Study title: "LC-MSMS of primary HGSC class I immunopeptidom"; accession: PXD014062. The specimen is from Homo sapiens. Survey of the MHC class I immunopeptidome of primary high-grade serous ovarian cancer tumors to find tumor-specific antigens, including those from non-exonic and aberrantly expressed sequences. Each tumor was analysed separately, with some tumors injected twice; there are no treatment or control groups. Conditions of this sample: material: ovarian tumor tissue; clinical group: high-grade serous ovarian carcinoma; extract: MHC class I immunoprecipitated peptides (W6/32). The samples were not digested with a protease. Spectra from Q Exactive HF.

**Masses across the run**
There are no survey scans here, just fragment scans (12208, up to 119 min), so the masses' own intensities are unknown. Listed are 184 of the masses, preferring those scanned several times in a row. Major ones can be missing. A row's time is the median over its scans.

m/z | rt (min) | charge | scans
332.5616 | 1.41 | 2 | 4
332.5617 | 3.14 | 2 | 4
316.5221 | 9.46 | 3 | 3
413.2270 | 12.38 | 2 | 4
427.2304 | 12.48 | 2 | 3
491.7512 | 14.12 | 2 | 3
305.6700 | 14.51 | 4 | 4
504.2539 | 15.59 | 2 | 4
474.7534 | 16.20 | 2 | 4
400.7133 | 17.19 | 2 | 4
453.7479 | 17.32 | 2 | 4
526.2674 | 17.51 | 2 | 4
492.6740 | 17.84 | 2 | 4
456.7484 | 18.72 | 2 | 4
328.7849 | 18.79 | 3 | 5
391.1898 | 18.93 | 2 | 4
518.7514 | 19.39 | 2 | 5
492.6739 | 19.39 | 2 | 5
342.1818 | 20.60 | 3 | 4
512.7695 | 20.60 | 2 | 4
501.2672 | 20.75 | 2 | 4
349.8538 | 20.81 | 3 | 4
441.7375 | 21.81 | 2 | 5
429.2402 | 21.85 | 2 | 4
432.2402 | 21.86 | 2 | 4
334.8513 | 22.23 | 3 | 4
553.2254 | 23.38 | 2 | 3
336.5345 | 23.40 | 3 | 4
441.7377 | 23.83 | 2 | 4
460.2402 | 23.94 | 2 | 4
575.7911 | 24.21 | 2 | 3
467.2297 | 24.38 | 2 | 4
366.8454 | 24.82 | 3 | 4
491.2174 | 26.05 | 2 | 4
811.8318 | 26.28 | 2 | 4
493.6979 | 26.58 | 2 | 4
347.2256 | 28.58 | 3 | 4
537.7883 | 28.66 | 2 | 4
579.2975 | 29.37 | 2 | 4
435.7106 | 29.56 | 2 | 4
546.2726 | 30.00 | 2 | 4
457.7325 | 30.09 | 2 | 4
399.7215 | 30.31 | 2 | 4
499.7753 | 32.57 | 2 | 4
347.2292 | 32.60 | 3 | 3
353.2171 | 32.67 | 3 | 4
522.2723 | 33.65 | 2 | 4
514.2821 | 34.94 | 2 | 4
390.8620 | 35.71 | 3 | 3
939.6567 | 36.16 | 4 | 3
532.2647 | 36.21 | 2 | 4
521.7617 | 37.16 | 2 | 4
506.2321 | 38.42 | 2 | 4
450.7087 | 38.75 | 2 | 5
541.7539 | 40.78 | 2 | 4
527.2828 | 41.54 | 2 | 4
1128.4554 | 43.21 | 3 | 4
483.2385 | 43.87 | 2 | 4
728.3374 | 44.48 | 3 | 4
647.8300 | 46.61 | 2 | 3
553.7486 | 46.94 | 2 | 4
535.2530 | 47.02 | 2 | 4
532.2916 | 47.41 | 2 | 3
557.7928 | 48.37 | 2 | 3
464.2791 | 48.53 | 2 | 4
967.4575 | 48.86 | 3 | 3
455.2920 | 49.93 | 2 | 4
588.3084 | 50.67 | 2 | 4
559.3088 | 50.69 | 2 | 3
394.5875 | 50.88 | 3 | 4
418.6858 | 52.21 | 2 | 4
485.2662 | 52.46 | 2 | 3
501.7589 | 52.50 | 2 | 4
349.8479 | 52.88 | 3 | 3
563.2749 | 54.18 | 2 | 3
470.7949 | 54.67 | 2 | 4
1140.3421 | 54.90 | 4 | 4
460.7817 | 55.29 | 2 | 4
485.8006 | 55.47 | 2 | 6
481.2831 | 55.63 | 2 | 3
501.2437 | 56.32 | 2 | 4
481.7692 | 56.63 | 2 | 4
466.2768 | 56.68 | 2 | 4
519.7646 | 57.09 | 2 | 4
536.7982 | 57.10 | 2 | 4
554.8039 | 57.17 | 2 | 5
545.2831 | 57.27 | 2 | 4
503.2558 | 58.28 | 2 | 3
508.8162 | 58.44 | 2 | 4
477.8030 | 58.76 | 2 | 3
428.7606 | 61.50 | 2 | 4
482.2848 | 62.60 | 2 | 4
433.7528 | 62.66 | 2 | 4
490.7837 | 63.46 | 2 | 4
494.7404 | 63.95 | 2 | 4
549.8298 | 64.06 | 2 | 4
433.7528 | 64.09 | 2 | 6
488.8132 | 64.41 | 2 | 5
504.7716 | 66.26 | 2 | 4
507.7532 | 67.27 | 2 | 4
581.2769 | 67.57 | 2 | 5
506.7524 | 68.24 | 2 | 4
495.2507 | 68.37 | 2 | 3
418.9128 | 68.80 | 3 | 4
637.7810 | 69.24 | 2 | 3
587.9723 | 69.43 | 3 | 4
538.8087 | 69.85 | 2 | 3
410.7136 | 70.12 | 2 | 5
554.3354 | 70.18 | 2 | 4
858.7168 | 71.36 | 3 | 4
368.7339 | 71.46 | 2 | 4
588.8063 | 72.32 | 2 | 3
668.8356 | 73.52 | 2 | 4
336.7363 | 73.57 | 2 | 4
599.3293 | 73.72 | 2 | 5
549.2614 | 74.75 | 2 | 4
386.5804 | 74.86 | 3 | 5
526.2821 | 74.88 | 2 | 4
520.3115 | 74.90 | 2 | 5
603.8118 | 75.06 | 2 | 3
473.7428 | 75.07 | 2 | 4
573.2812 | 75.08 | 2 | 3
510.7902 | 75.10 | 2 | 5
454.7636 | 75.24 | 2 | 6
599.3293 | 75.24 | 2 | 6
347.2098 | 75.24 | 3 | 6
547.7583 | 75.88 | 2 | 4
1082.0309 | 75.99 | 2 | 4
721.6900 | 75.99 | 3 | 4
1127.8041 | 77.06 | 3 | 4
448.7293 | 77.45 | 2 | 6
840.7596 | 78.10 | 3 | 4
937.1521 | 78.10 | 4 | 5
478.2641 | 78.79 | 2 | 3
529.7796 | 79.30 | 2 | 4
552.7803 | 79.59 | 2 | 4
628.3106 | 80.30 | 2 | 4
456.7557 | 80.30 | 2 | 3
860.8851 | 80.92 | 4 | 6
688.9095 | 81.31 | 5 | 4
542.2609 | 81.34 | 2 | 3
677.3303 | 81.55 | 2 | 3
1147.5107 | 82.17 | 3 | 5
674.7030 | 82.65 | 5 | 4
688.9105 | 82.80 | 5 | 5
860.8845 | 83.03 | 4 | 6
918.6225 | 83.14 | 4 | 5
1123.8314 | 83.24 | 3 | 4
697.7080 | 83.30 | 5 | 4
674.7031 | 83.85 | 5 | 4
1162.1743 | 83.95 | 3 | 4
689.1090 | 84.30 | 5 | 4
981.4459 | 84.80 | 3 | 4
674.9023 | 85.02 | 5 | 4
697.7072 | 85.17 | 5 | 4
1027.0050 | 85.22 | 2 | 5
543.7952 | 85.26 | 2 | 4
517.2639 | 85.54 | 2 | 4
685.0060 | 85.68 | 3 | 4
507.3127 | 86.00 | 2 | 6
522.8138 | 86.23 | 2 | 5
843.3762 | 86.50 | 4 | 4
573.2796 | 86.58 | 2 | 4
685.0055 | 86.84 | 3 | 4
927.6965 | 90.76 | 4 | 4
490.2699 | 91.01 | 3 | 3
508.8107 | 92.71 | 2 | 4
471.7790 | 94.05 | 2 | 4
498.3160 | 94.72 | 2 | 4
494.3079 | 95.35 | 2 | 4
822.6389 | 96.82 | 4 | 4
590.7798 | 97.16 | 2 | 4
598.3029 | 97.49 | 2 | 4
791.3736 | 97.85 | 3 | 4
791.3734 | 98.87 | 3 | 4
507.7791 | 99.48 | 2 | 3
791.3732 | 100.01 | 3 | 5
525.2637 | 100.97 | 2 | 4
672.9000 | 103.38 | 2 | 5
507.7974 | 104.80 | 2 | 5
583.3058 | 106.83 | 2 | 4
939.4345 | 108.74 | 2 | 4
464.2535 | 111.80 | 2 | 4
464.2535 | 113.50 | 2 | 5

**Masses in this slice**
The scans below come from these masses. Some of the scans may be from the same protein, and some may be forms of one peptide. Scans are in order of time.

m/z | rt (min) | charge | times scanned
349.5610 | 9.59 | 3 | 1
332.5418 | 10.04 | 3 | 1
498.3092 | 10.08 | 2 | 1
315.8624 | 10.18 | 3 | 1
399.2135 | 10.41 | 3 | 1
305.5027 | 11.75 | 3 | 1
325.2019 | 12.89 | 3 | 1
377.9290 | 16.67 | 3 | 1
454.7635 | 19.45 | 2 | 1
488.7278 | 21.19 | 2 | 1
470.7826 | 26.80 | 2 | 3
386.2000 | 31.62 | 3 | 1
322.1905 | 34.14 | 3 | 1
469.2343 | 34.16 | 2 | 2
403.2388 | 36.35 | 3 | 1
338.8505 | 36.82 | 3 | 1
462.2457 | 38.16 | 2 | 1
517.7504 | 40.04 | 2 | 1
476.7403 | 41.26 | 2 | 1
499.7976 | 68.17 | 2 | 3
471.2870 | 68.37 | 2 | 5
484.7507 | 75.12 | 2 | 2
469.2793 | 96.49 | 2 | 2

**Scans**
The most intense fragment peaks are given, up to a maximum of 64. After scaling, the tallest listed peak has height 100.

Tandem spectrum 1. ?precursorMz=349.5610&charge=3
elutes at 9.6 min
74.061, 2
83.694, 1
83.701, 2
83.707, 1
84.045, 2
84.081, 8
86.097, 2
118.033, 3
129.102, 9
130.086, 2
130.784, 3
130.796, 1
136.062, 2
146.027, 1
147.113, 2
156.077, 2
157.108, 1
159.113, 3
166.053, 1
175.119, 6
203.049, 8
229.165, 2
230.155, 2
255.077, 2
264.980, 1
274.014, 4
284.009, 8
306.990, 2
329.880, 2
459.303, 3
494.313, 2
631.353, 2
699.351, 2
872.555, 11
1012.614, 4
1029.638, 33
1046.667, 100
Top hit: RRFKGVKR (90%)
Source protein: Unconventional myosin-Ie (MYO1E, Q12965)
Ion assignments:
1046.667	p
872.555	b7
84.081	imm(K-NH3)
175.119	y1
459.303	y4
230.155	y4²⁺
157.108	b2²⁺

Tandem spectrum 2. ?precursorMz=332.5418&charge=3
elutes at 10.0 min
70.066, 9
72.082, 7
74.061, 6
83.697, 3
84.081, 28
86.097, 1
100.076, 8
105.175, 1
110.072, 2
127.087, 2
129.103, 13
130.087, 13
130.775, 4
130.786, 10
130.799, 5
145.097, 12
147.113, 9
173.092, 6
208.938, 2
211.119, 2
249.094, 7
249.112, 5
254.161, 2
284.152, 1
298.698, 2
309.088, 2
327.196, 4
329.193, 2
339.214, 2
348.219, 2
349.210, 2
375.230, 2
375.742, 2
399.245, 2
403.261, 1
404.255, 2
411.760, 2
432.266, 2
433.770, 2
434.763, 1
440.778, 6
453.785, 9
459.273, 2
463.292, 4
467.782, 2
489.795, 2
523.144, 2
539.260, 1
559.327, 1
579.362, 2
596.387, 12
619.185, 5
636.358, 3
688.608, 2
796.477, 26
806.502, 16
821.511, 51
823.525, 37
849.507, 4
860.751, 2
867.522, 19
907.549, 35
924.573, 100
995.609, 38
Top hit: ATARPRPVK (99%)
Source protein: tRNA-splicing endonuclease subunit Sen34 (TSEN34, Q9BSV6)
Ion assignments:
924.573	y8
821.511	a8
995.609	p
823.525	y7
907.549	y8-NH3
84.081	imm(K-NH3)
806.502	y7-NH3
130.087	y1-NH3
129.103	y1-H2O
596.387	y5
145.097	a2
70.066	imm(P)
453.785	y8-H2O²⁺
147.113	y1
72.082	imm(V)
74.061	y1²⁺
173.092	b2
849.507	b8
327.196	b6²⁺
636.358	b6-NH3
254.161	int(RP)
329.193	int(TAR)
579.362	y5-NH3
298.698	y5²⁺

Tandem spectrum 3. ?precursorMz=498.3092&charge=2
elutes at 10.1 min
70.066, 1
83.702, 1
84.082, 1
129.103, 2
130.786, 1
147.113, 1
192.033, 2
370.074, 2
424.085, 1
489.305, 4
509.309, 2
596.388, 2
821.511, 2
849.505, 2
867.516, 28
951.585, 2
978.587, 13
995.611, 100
The same neutral mass as scan 2, in a different charge state and at about the same time. The peaks in common include scan 2's b8, y1 and y5.
Top hit: ATARPRPVK (90%)
Source protein: tRNA-splicing endonuclease subunit Sen34 (TSEN34, Q9BSV6)
Ion assignments:
995.611	p
489.305	p-H2O²⁺
596.388	y5
821.511	a8
849.505	b8
129.103	y1-H2O
147.113	y1
84.082	imm(K-NH3)
70.066	imm(P)

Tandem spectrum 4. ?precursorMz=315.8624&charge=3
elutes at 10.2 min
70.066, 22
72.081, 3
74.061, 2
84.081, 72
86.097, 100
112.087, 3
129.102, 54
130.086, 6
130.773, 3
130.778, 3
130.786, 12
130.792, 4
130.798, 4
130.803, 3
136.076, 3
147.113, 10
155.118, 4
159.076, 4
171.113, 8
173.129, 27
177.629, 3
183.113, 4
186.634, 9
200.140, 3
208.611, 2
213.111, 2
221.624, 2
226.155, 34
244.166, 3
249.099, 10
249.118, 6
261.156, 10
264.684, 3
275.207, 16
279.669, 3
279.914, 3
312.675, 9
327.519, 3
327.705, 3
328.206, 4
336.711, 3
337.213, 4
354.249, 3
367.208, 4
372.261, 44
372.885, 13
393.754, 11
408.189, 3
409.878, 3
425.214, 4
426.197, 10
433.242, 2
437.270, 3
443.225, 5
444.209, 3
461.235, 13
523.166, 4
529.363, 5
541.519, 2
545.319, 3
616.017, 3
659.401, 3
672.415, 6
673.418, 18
Top hit: KASSSLPKK (99%)
Source protein: Leydig cell tumor 10 kDa protein homolog (C19orf53, Q9UNZ5)
Ion assignments:
86.097	imm(L/I)
84.081	imm(K-NH3)
129.102	y1-H2O
372.261	y3
70.066	imm(P)
275.207	y2
461.235	b5
147.113	y1
186.634	y3²⁺
130.086	y1-NH3
443.225	b5-H2O
183.113	b2-NH3
200.140	b2
444.209	b5-NH3
354.249	y3-H2O
433.242	a5
74.061	y1²⁺

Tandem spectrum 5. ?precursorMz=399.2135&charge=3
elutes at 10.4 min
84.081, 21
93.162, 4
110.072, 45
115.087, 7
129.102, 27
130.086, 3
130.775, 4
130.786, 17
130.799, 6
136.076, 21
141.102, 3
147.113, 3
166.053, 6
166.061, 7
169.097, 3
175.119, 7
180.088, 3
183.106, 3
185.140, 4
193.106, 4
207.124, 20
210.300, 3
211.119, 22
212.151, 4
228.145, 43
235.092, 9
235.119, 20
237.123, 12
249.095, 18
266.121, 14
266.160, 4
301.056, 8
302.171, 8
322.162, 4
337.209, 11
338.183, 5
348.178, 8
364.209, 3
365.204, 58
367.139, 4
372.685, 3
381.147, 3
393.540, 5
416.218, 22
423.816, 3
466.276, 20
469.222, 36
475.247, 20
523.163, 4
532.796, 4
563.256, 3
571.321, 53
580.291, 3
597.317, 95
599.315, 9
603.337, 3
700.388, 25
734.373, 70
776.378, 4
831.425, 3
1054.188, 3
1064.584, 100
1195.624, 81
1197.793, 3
Top hit: ARHPHKYRM (99%)
Source protein: rRNA 2'-O-methyltransferase fibrillarin (FBL, P22087)
Ion assignments:
597.317	y4
1195.624	p
734.373	y5
365.204	b3
571.321	a5
110.072	imm(H)
228.145	b2
469.222	y3
211.119	b2-NH3
416.218	y6²⁺
84.081	imm(K-NH3)
136.076	imm(Y)
207.124	int(HP-CO)
235.119	int(HP)
337.209	a3
599.315	b5
348.178	b3-NH3
393.540	p-NH3³⁺
266.160	int(HK)
580.291	y4-NH3
364.209	b6²⁺
831.425	y6
183.106	b3²⁺

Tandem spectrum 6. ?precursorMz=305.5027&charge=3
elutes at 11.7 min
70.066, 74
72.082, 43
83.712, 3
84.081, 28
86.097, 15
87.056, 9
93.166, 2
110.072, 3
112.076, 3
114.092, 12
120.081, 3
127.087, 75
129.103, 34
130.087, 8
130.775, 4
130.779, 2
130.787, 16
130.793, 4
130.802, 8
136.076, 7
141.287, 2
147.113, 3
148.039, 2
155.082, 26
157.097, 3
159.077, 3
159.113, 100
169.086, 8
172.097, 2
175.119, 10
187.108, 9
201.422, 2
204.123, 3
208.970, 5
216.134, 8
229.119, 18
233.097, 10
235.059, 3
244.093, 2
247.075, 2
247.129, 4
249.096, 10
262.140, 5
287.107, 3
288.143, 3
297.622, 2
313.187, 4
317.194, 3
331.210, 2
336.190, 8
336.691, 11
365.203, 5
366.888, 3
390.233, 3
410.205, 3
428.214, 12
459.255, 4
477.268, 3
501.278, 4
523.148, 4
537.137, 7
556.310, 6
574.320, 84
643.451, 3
Top hit: SVGPPSKDK (99%)
Source protein: Nitric oxide synthase-interacting protein (NOSIP, Q9Y314)
Ion assignments:
159.113	a2
574.320	y5
127.087	int(GP-CO)
70.066	imm(P)
72.082	imm(V)
129.103	y1-H2O
84.081	imm(K-NH3)
155.082	int(GP)
428.214	int(PSKD)
187.108	b2
336.190	y6²⁺
130.087	y1-NH3
216.134	a3
556.310	y5-H2O
262.140	y2
313.187	int(PSK)
459.255	y4-H2O
390.233	y3
147.113	y1
477.268	y4
157.097	int(VG)

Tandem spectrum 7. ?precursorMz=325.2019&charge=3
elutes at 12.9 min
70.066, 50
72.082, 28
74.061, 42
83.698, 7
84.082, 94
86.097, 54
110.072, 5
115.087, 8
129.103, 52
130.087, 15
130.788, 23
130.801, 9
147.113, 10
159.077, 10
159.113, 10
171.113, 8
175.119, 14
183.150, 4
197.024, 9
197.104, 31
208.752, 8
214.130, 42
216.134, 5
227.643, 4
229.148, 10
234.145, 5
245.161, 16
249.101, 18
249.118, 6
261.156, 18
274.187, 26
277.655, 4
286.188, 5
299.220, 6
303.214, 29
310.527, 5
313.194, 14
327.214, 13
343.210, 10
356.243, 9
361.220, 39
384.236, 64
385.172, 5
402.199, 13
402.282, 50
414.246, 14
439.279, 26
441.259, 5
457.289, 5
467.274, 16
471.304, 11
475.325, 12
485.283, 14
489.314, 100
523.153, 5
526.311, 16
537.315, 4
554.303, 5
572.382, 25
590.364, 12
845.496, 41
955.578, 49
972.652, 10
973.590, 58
Top hit: GRLGTSVRK (99%)
Source protein: tRNA-splicing endonuclease subunit Sen34 (TSEN34, Q9BSV6)
Ion assignments:
489.314	y4
84.082	imm(K-NH3)
384.236	b4
973.590	p
86.097	imm(L/I)
129.103	y1-H2O
402.282	y3
74.061	y1²⁺
214.130	b2
197.104	b2-NH3
303.214	y2
72.082	imm(V)
467.274	b5-H2O
245.161	y4²⁺
130.087	y1-NH3
414.246	b8²⁺
485.283	b5
327.214	b3
590.364	y5
471.304	y4-H2O
147.113	y1
159.077	int(GT)
343.210	int(SVR)
356.243	a4
171.113	int(LG)
299.220	a3
286.188	y2-NH3
554.303	b6-H2O
457.289	a5
277.655	b6-H2O²⁺

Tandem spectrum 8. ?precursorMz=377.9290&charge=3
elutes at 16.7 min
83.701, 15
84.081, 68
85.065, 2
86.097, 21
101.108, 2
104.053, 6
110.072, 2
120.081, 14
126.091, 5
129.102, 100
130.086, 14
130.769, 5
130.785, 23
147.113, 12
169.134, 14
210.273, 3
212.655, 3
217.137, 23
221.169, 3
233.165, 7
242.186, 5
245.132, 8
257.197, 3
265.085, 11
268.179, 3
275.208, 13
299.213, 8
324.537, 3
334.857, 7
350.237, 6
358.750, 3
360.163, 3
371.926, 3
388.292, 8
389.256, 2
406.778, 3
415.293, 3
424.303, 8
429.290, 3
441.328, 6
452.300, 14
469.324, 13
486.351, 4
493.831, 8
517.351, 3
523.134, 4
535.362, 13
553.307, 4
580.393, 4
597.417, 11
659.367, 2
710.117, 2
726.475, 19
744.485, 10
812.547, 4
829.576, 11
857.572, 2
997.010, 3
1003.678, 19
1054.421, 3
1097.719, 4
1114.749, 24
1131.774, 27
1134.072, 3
Top hit: KRALKFIKK (99%)
Source protein: Large ribosomal subunit protein eL36 (RPL36, Q9Y3U8)
Ion assignments:
129.102	y1-H2O
84.081	imm(K-NH3)
1131.774	p
86.097	imm(L/I)
1003.678	y8
726.475	b6-H2O
120.081	imm(F)
452.300	b4-NH3
130.086	y1-NH3
535.362	y4
469.324	b4
275.208	y2
147.113	y1
597.417	b5
829.576	a7
744.485	b6
388.292	y3
493.831	y8-NH3²⁺
299.213	b5²⁺
441.328	a4
580.393	b5-NH3
257.197	y2-H2O
517.351	y4-H2O
371.926	p-H2O³⁺
429.290	b7²⁺
857.572	b7
389.256	int(LKF)
101.108	a1

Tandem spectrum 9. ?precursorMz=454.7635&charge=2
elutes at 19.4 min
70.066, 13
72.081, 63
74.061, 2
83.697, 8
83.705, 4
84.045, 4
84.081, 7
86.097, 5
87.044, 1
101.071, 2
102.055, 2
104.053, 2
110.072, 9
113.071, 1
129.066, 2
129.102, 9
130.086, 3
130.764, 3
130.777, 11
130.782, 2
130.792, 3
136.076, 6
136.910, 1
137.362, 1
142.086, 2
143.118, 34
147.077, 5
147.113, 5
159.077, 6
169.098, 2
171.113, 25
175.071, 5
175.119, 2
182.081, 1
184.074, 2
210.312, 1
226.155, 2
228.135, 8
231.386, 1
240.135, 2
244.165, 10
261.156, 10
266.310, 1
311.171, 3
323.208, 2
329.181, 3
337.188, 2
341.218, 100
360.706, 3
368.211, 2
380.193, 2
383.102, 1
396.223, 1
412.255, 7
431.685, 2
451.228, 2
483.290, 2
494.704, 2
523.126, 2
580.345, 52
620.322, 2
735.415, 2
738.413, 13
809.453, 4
Top hit: VAGTPAAPPK (99%)
Source protein: Low affinity immunoglobulin gamma Fc region receptor II-b (FCGR2B, P31994) (or a close relative)
Ion assignments:
341.218	y3
72.081	imm(V)
580.345	y6
143.118	a2
171.113	b2
738.413	y8
70.066	imm(P)
244.165	y2
129.102	y1-H2O
228.135	b3
412.255	y4
84.081	imm(K-NH3)
159.077	int(GT)
147.113	y1
809.453	y9
329.181	b4
360.706	y8-H2O²⁺
311.171	b4-H2O
130.086	y1-NH3
129.066	int(AG)
323.208	y3-H2O
240.135	int(PAA)
101.071	int(AG-CO)
74.061	imm(T)
483.290	y5
226.155	y2-H2O
337.188	int(PAAP)
169.098	int(PA)
396.223	y9-H2O²⁺

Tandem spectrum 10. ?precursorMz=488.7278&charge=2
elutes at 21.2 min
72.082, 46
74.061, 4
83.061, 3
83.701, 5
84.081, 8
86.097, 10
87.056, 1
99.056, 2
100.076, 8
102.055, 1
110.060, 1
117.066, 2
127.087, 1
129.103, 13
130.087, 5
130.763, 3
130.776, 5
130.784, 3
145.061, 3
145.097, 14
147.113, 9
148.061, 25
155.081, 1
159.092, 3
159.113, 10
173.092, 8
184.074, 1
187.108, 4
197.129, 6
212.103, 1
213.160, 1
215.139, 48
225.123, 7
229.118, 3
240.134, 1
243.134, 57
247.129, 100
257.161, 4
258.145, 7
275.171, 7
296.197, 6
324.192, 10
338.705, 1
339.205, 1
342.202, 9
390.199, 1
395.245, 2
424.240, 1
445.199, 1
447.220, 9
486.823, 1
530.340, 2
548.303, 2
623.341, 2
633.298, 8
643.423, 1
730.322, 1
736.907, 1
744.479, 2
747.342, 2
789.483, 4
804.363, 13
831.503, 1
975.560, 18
Top hit: ATGNWGDQK (99%)
Source protein: DNA-directed RNA polymerase II subunit RPB2 (POLR2B, P30876)
Ion assignments:
145.097	a2
129.103	y1-H2O
804.363	y7
147.113	y1
447.220	y4
173.092	b2
633.298	y5
84.081	imm(K-NH3)
258.145	y2-NH3
275.171	y2
130.087	y1-NH3
74.061	imm(T)
257.161	y2-H2O
159.092	imm(W)
747.342	y6
212.103	b3-H2O
155.081	b2-H2O
87.056	imm(N)
390.199	y3
730.322	y6-NH3

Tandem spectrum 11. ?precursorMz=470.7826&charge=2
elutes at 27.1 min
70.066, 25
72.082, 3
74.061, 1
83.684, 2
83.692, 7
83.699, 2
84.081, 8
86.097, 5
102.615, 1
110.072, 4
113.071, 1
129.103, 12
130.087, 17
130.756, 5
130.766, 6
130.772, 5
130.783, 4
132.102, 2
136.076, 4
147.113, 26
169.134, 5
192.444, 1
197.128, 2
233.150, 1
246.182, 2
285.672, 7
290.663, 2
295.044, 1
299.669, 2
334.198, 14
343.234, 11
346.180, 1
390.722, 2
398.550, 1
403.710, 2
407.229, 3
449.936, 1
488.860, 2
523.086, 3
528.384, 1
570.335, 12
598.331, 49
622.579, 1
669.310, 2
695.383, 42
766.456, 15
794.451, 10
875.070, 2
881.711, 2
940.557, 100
Top hit: KTLHSQVK (35%) / SSRGPLPVK (30%) / anything else (35%)
The evidence is split between these peptides.
Source protein: Protein odd-skipped-related 1 (OSR1, Q8TAX0), if the peptide is right
Ion assignments (first sequence):
940.557	p
598.331	y5
695.383	b6
147.113	y1
130.087	y1-NH3
766.456	a7
129.103	y1-H2O
343.234	b3
794.451	b7
84.081	imm(K-NH3)
86.097	imm(L/I)
110.072	imm(H)
72.082	imm(V)
299.669	y5²⁺
290.663	y5-H2O²⁺
246.182	y2
74.061	imm(T)

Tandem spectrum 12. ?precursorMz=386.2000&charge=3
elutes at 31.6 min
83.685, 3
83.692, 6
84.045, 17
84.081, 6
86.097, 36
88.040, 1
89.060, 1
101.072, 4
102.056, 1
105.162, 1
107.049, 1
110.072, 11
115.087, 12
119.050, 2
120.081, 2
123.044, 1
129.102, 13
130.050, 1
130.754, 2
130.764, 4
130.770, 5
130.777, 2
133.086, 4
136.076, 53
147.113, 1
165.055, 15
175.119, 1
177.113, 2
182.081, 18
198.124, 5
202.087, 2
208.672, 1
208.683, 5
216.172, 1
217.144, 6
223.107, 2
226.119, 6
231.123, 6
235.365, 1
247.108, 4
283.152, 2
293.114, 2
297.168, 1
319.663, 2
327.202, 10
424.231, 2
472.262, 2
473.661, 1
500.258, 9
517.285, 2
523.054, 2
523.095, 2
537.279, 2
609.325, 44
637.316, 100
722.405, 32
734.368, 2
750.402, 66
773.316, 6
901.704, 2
Top hit: TRNQHIPQY (99%)
Source protein: Cathepsin Z (CTSZ, Q9UBR2)
Ion assignments:
637.316	b5
750.402	b6
136.076	imm(Y)
609.325	a5
86.097	imm(L/I)
722.405	a6
182.081	y1
84.045	imm(Q-NH3)
110.072	imm(H)
500.258	b4
226.119	int(PQ)
198.124	int(PQ-CO)
101.072	imm(Q)
293.114	y2-NH3
424.231	b7²⁺
472.262	a4

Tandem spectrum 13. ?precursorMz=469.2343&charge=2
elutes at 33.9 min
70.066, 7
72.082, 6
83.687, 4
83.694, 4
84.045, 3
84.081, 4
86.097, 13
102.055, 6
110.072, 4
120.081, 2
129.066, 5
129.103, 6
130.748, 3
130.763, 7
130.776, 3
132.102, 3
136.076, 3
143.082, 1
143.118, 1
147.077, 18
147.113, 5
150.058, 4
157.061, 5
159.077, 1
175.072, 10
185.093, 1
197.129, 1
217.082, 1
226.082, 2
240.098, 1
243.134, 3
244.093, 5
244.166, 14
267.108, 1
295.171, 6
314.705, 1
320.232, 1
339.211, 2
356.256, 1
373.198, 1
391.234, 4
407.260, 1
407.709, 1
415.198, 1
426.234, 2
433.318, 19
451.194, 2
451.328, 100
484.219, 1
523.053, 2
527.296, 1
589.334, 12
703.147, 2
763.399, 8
Top hit: SSSSPTFPK (99%)
Source protein: Polycomb group protein ASXL1 (ASXL1, Q8IXJ9)
Ion assignments:
147.077	a2
244.166	y2
589.334	y5
175.072	b2
763.399	y7
70.066	imm(P)
295.171	y5²⁺
129.103	y1-H2O
147.113	y1
157.061	b2-H2O
244.093	b3-H2O
84.081	imm(K-NH3)
391.234	y3
120.081	imm(F)
373.198	y7-H2O²⁺

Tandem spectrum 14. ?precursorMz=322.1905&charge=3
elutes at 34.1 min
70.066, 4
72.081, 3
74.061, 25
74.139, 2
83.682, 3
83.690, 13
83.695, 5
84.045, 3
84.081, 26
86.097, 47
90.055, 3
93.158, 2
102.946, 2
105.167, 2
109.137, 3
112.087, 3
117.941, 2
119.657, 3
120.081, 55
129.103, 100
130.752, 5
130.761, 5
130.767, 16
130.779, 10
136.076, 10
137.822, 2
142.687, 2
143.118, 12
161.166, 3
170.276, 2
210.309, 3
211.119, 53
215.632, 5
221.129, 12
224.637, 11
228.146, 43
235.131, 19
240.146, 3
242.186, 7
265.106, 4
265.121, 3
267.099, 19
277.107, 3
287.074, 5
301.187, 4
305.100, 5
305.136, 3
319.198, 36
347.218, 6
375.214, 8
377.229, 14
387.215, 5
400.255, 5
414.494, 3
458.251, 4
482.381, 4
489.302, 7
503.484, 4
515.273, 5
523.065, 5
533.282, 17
Top hit: ARFTGIKTA (99%)
Source protein: ATP-dependent RNA helicase DDX24 (DDX24, Q9GZR7)
Ion assignments:
120.081	imm(F)
211.119	b2-NH3
86.097	imm(L/I)
228.146	b2
319.198	y3
84.081	imm(K-NH3)
74.061	imm(T)
533.282	b5
375.214	b3
489.302	y5
242.186	int(IK)
347.218	a3
400.255	int(TGIK)
515.273	b5-H2O
458.251	b4-H2O
301.187	y3-H2O
112.087	imm(R-NH3)
90.055	y1

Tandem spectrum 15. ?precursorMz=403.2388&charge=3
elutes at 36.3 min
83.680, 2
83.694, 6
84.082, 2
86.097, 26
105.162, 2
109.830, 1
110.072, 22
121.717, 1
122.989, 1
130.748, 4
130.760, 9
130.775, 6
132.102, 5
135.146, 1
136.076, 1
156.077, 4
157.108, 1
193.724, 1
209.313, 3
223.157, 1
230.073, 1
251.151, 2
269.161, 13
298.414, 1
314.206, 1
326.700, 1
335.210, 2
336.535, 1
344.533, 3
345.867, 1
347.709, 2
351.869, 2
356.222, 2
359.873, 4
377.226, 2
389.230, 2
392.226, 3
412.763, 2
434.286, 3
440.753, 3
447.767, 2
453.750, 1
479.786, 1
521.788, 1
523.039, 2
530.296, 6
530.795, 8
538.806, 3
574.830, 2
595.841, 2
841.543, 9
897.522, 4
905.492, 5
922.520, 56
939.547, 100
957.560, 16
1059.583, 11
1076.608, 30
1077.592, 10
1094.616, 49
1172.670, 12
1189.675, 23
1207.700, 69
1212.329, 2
Top hit: RRLERLDHL (99%)
Source protein: Alpha-actinin-1 (ACTN1, P12814) (or a close relative)
Ion assignments:
939.547	b7
1207.700	p
922.520	b7-NH3
1076.608	b8
86.097	imm(L/I)
110.072	imm(H)
269.161	y2
1059.583	b8-NH3
530.296	b8-NH3²⁺
132.102	y1
538.806	b8²⁺
251.151	y2-H2O
347.709	b5-NH3²⁺
412.763	b6²⁺
356.222	b5²⁺
157.108	b2²⁺

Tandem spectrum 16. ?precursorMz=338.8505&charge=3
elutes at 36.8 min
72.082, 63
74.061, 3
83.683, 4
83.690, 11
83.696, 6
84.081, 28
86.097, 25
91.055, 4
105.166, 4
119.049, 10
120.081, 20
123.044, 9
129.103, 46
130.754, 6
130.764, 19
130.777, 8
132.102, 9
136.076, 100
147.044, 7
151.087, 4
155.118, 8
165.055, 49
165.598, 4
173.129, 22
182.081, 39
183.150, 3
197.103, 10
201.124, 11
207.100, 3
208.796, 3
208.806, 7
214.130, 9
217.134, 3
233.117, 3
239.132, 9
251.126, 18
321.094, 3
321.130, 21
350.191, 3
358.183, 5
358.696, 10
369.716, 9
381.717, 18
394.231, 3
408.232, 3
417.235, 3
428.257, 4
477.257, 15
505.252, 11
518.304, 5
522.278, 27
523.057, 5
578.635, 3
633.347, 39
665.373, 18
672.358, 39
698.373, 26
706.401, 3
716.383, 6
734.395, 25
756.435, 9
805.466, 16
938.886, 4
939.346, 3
Top hit: GRGSFKTVY (99%)
Source protein: Serine/threonine-protein kinase WNK1 (WNK1, Q9H4A3) (or a close relative)
Ion assignments:
136.076	imm(Y)
72.082	imm(V)
182.081	y1
633.347	b6
84.081	imm(K-NH3)
734.395	b7
120.081	imm(F)
477.257	a5
505.252	b5
197.103	b2-NH3
358.696	b7-H2O²⁺
214.130	b2
716.383	b7-H2O
358.183	b4
74.061	imm(T)
417.235	b8²⁺
408.232	b8-H2O²⁺
706.401	a7

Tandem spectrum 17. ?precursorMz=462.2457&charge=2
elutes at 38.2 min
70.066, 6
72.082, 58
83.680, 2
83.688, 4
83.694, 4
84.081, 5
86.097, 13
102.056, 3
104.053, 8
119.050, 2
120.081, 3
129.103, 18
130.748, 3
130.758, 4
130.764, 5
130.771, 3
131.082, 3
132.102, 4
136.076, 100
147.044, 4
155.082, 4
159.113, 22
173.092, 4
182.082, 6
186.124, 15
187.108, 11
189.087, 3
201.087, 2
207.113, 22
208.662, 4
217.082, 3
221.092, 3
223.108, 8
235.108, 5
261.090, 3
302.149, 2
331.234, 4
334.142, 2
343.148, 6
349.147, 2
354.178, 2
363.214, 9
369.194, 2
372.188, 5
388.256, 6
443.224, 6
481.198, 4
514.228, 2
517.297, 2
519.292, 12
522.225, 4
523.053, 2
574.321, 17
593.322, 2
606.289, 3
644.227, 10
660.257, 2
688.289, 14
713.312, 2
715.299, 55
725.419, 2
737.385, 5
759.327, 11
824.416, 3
Top hit: VSYGEGKAL (99%)
Source protein: Ras-related protein Rap-2b (RAP2B, P61225)
Ion assignments:
136.076	imm(Y)
72.082	imm(V)
159.113	a2
574.321	y6
186.124	int(GK)
86.097	imm(L/I)
187.108	b2
388.256	y4
737.385	y7
372.188	int(GEGK)
84.081	imm(K-NH3)
331.234	y3
132.102	y1
221.092	int(YG)
102.056	imm(E)
824.416	y8
517.297	y5
369.194	y7²⁺

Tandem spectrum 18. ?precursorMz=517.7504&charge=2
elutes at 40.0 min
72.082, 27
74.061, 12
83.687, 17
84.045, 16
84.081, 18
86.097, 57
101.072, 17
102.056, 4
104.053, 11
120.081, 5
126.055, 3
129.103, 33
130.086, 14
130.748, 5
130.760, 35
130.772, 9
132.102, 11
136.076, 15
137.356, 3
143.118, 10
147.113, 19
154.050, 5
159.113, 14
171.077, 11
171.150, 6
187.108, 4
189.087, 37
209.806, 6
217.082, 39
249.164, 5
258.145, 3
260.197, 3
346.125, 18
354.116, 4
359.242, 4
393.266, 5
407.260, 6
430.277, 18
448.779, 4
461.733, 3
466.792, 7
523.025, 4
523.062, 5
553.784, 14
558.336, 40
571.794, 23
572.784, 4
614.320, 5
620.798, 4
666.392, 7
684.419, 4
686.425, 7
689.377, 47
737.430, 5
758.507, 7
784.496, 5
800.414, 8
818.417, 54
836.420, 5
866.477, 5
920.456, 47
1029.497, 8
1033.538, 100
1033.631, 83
Top hit: SEEMQARAL (99%)
Source protein: Prostacyclin synthase (PTGIS, Q16647)
Ion assignments:
86.097	imm(L/I)
818.417	y7
689.377	y6
558.336	y5
217.082	b2
189.087	a2
346.125	b3
430.277	y4
101.072	imm(Q)
84.045	imm(E-H2O)
104.053	imm(M)
132.102	y1
800.414	y7-H2O
359.242	y3
102.056	imm(E)

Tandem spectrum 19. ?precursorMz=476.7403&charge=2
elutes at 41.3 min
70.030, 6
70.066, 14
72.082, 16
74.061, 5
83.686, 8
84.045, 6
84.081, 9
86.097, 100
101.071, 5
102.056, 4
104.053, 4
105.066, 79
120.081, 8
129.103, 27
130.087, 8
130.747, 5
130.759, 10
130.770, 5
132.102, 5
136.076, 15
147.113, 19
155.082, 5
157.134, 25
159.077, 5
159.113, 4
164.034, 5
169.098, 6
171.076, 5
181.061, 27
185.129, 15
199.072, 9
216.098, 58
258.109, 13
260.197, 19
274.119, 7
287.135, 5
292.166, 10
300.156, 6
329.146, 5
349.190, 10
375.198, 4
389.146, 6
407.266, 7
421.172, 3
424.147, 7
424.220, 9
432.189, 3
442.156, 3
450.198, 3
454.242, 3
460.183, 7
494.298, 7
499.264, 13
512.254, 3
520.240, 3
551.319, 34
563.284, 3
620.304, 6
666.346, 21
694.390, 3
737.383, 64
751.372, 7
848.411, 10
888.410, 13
Top hit: SQADGSFLK (99%)
Source protein: Utrophin (UTRN, P46939)
Ion assignments:
86.097	imm(L/I)
737.383	y7
216.098	b2
551.319	y5
129.103	y1-H2O
666.346	y6
147.113	y1
260.197	y2
848.411	y8-NH3
199.072	b2-NH3
84.081	imm(K-NH3)
424.220	y8-H2O²⁺
130.087	y1-NH3
120.081	imm(F)
494.298	y4
407.266	y3
84.045	imm(Q-NH3)
101.071	imm(Q)
287.135	b3
442.156	b5-NH3

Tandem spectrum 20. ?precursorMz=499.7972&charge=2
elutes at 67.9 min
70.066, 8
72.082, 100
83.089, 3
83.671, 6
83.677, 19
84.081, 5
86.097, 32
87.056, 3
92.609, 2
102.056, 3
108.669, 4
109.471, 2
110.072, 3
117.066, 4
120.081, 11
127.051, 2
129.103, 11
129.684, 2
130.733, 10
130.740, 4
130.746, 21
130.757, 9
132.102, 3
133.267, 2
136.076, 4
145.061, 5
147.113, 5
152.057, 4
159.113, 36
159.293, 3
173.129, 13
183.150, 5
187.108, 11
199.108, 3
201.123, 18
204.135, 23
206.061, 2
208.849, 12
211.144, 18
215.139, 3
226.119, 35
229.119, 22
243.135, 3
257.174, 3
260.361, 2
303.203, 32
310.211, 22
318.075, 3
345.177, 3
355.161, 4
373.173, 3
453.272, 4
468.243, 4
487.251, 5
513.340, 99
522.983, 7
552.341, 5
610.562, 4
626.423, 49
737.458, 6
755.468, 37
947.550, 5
Top hit: GSVELPIVGK (99%)
Source protein: Plasmanylethanolamine desaturase 1 (PEDS1, A5PLL7)
Ion assignments:
72.082	imm(V)
513.340	y5
626.423	y6
755.468	y7
226.119	b3-H2O
303.203	y3
86.097	imm(L/I)
204.135	y2
229.119	int(VE)
310.211	int(PIV)
201.123	int(VE-CO)
211.144	int(LP)
129.103	y1-H2O
187.108	y2-NH3
70.066	imm(P)
737.458	y7-H2O
145.061	b2
147.113	y1
84.081	imm(K-NH3)
183.150	int(LP-CO)
453.272	int(ELPI)
117.066	a2
468.243	b5-H2O
355.161	b4-H2O
373.173	b4
102.056	imm(E)
257.174	y5²⁺
345.177	a4
243.135	int(EL)
215.139	int(EL-CO)
127.051	b2-H2O

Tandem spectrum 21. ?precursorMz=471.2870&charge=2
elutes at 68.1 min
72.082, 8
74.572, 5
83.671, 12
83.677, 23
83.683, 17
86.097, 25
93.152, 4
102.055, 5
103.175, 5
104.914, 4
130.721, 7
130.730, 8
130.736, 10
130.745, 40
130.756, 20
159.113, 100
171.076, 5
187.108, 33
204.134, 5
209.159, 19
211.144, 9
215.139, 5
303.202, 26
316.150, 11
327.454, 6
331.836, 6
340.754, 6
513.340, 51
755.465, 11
Compared with scan 20, the neutral mass is about 57.02 Da lighter. Recurring here: scan 20's y2, y3, y5 and y7. Moved by the same mass: that scan's b4 to 316.150 (b3 here).
Top hit: SVELPIVGK (99%)
Source protein: Plasmanylethanolamine desaturase 1 (PEDS1, A5PLL7)
Ion assignments:
159.113	a2
513.340	y5
187.108	b2
303.202	y3
86.097	imm(L/I)
316.150	b3
755.465	y7
211.144	int(LP)
72.082	imm(V)
204.134	y2
102.055	imm(E)

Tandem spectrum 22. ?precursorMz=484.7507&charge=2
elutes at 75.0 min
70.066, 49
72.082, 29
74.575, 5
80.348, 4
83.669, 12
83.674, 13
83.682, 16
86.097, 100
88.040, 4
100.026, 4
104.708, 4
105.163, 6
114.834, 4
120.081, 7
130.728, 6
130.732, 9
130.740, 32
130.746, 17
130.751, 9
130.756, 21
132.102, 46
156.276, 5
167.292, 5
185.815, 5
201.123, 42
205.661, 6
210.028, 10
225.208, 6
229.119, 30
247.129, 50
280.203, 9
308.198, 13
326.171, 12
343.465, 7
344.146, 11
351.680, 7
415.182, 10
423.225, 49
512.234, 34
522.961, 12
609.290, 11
Top hit: VEDAPPIDL (99%)
Source protein: DNA-directed RNA polymerase II subunit RPB2 (POLR2B, P30876)
Ion assignments:
86.097	imm(L/I)
247.129	y2
423.225	int(PPID)
70.066	imm(P)
132.102	y1
201.123	a2
512.234	b5
229.119	b2
72.082	imm(V)
308.198	int(PPI)
326.171	int(PID)
344.146	b3
609.290	b6
415.182	b4
88.040	imm(D)

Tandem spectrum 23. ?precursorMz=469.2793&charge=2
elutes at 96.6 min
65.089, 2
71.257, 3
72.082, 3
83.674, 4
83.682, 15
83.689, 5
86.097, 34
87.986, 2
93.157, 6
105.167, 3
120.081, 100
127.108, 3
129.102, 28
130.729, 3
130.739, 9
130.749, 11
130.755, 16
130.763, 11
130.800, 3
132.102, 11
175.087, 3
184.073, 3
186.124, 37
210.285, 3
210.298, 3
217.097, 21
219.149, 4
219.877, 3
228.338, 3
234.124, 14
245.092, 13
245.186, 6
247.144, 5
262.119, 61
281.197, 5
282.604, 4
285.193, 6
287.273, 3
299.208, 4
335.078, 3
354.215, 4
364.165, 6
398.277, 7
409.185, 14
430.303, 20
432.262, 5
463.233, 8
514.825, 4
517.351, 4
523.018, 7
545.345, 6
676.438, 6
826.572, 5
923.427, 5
Top hit: unassigned

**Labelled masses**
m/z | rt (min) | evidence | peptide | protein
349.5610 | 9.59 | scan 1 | RRFKGVKR | MYO1E
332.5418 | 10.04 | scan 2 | ATARPRPVK | TSEN34
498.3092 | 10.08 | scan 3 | ATARPRPVK | TSEN34
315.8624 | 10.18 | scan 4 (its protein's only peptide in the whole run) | KASSSLPKK | C19orf53 (rests on one peptide)
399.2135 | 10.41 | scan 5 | ARHPHKYRM | FBL
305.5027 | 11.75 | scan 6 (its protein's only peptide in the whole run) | SVGPPSKDK | NOSIP (rests on one peptide)
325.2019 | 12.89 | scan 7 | GRLGTSVRK | TSEN34
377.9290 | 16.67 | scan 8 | KRALKFIKK | RPL36
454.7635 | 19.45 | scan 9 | VAGTPAAPPK | FCGR2B (or a close relative)
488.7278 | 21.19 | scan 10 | ATGNWGDQK | POLR2B
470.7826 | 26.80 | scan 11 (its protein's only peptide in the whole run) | KTLHSQVK (only a guess) | OSR1, if the peptide is right (rests on one peptide)
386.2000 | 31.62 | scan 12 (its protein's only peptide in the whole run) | TRNQHIPQY | CTSZ (rests on one peptide)
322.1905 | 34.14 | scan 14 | ARFTGIKTA | DDX24
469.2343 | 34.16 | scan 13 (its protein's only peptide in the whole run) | SSSSPTFPK | ASXL1 (rests on one peptide)
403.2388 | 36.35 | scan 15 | RRLERLDHL | ACTN1 (or a close relative)
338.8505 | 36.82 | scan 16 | GRGSFKTVY | WNK1 (or a close relative)
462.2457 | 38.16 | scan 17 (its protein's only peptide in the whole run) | VSYGEGKAL | RAP2B (rests on one peptide)
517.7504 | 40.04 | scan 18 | SEEMQARAL | PTGIS
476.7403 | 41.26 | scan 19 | SQADGSFLK | UTRN
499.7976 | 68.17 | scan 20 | GSVELPIVGK | PEDS1
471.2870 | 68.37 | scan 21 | SVELPIVGK | PEDS1
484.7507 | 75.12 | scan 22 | VEDAPPIDL | POLR2B
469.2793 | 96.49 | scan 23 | unknown | -

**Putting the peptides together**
- Scans 2, 3 and 7: 2 peptides of tRNA-splicing endonuclease subunit Sen34 (TSEN34, Q9BSV6). These scans cover residues 188-196 and 278-286 of its 310 residues.
- Scans 10 and 22: 2 peptides of DNA-directed RNA polymerase II subunit RPB2 (POLR2B, P30876). These scans cover residues 59-67 and 449-457 of its 1174 residues.
- Scans 20 and 21: 2 peptides of Plasmanylethanolamine desaturase 1 (PEDS1, A5PLL7). These scans cover residues 102-111 of its 270 residues.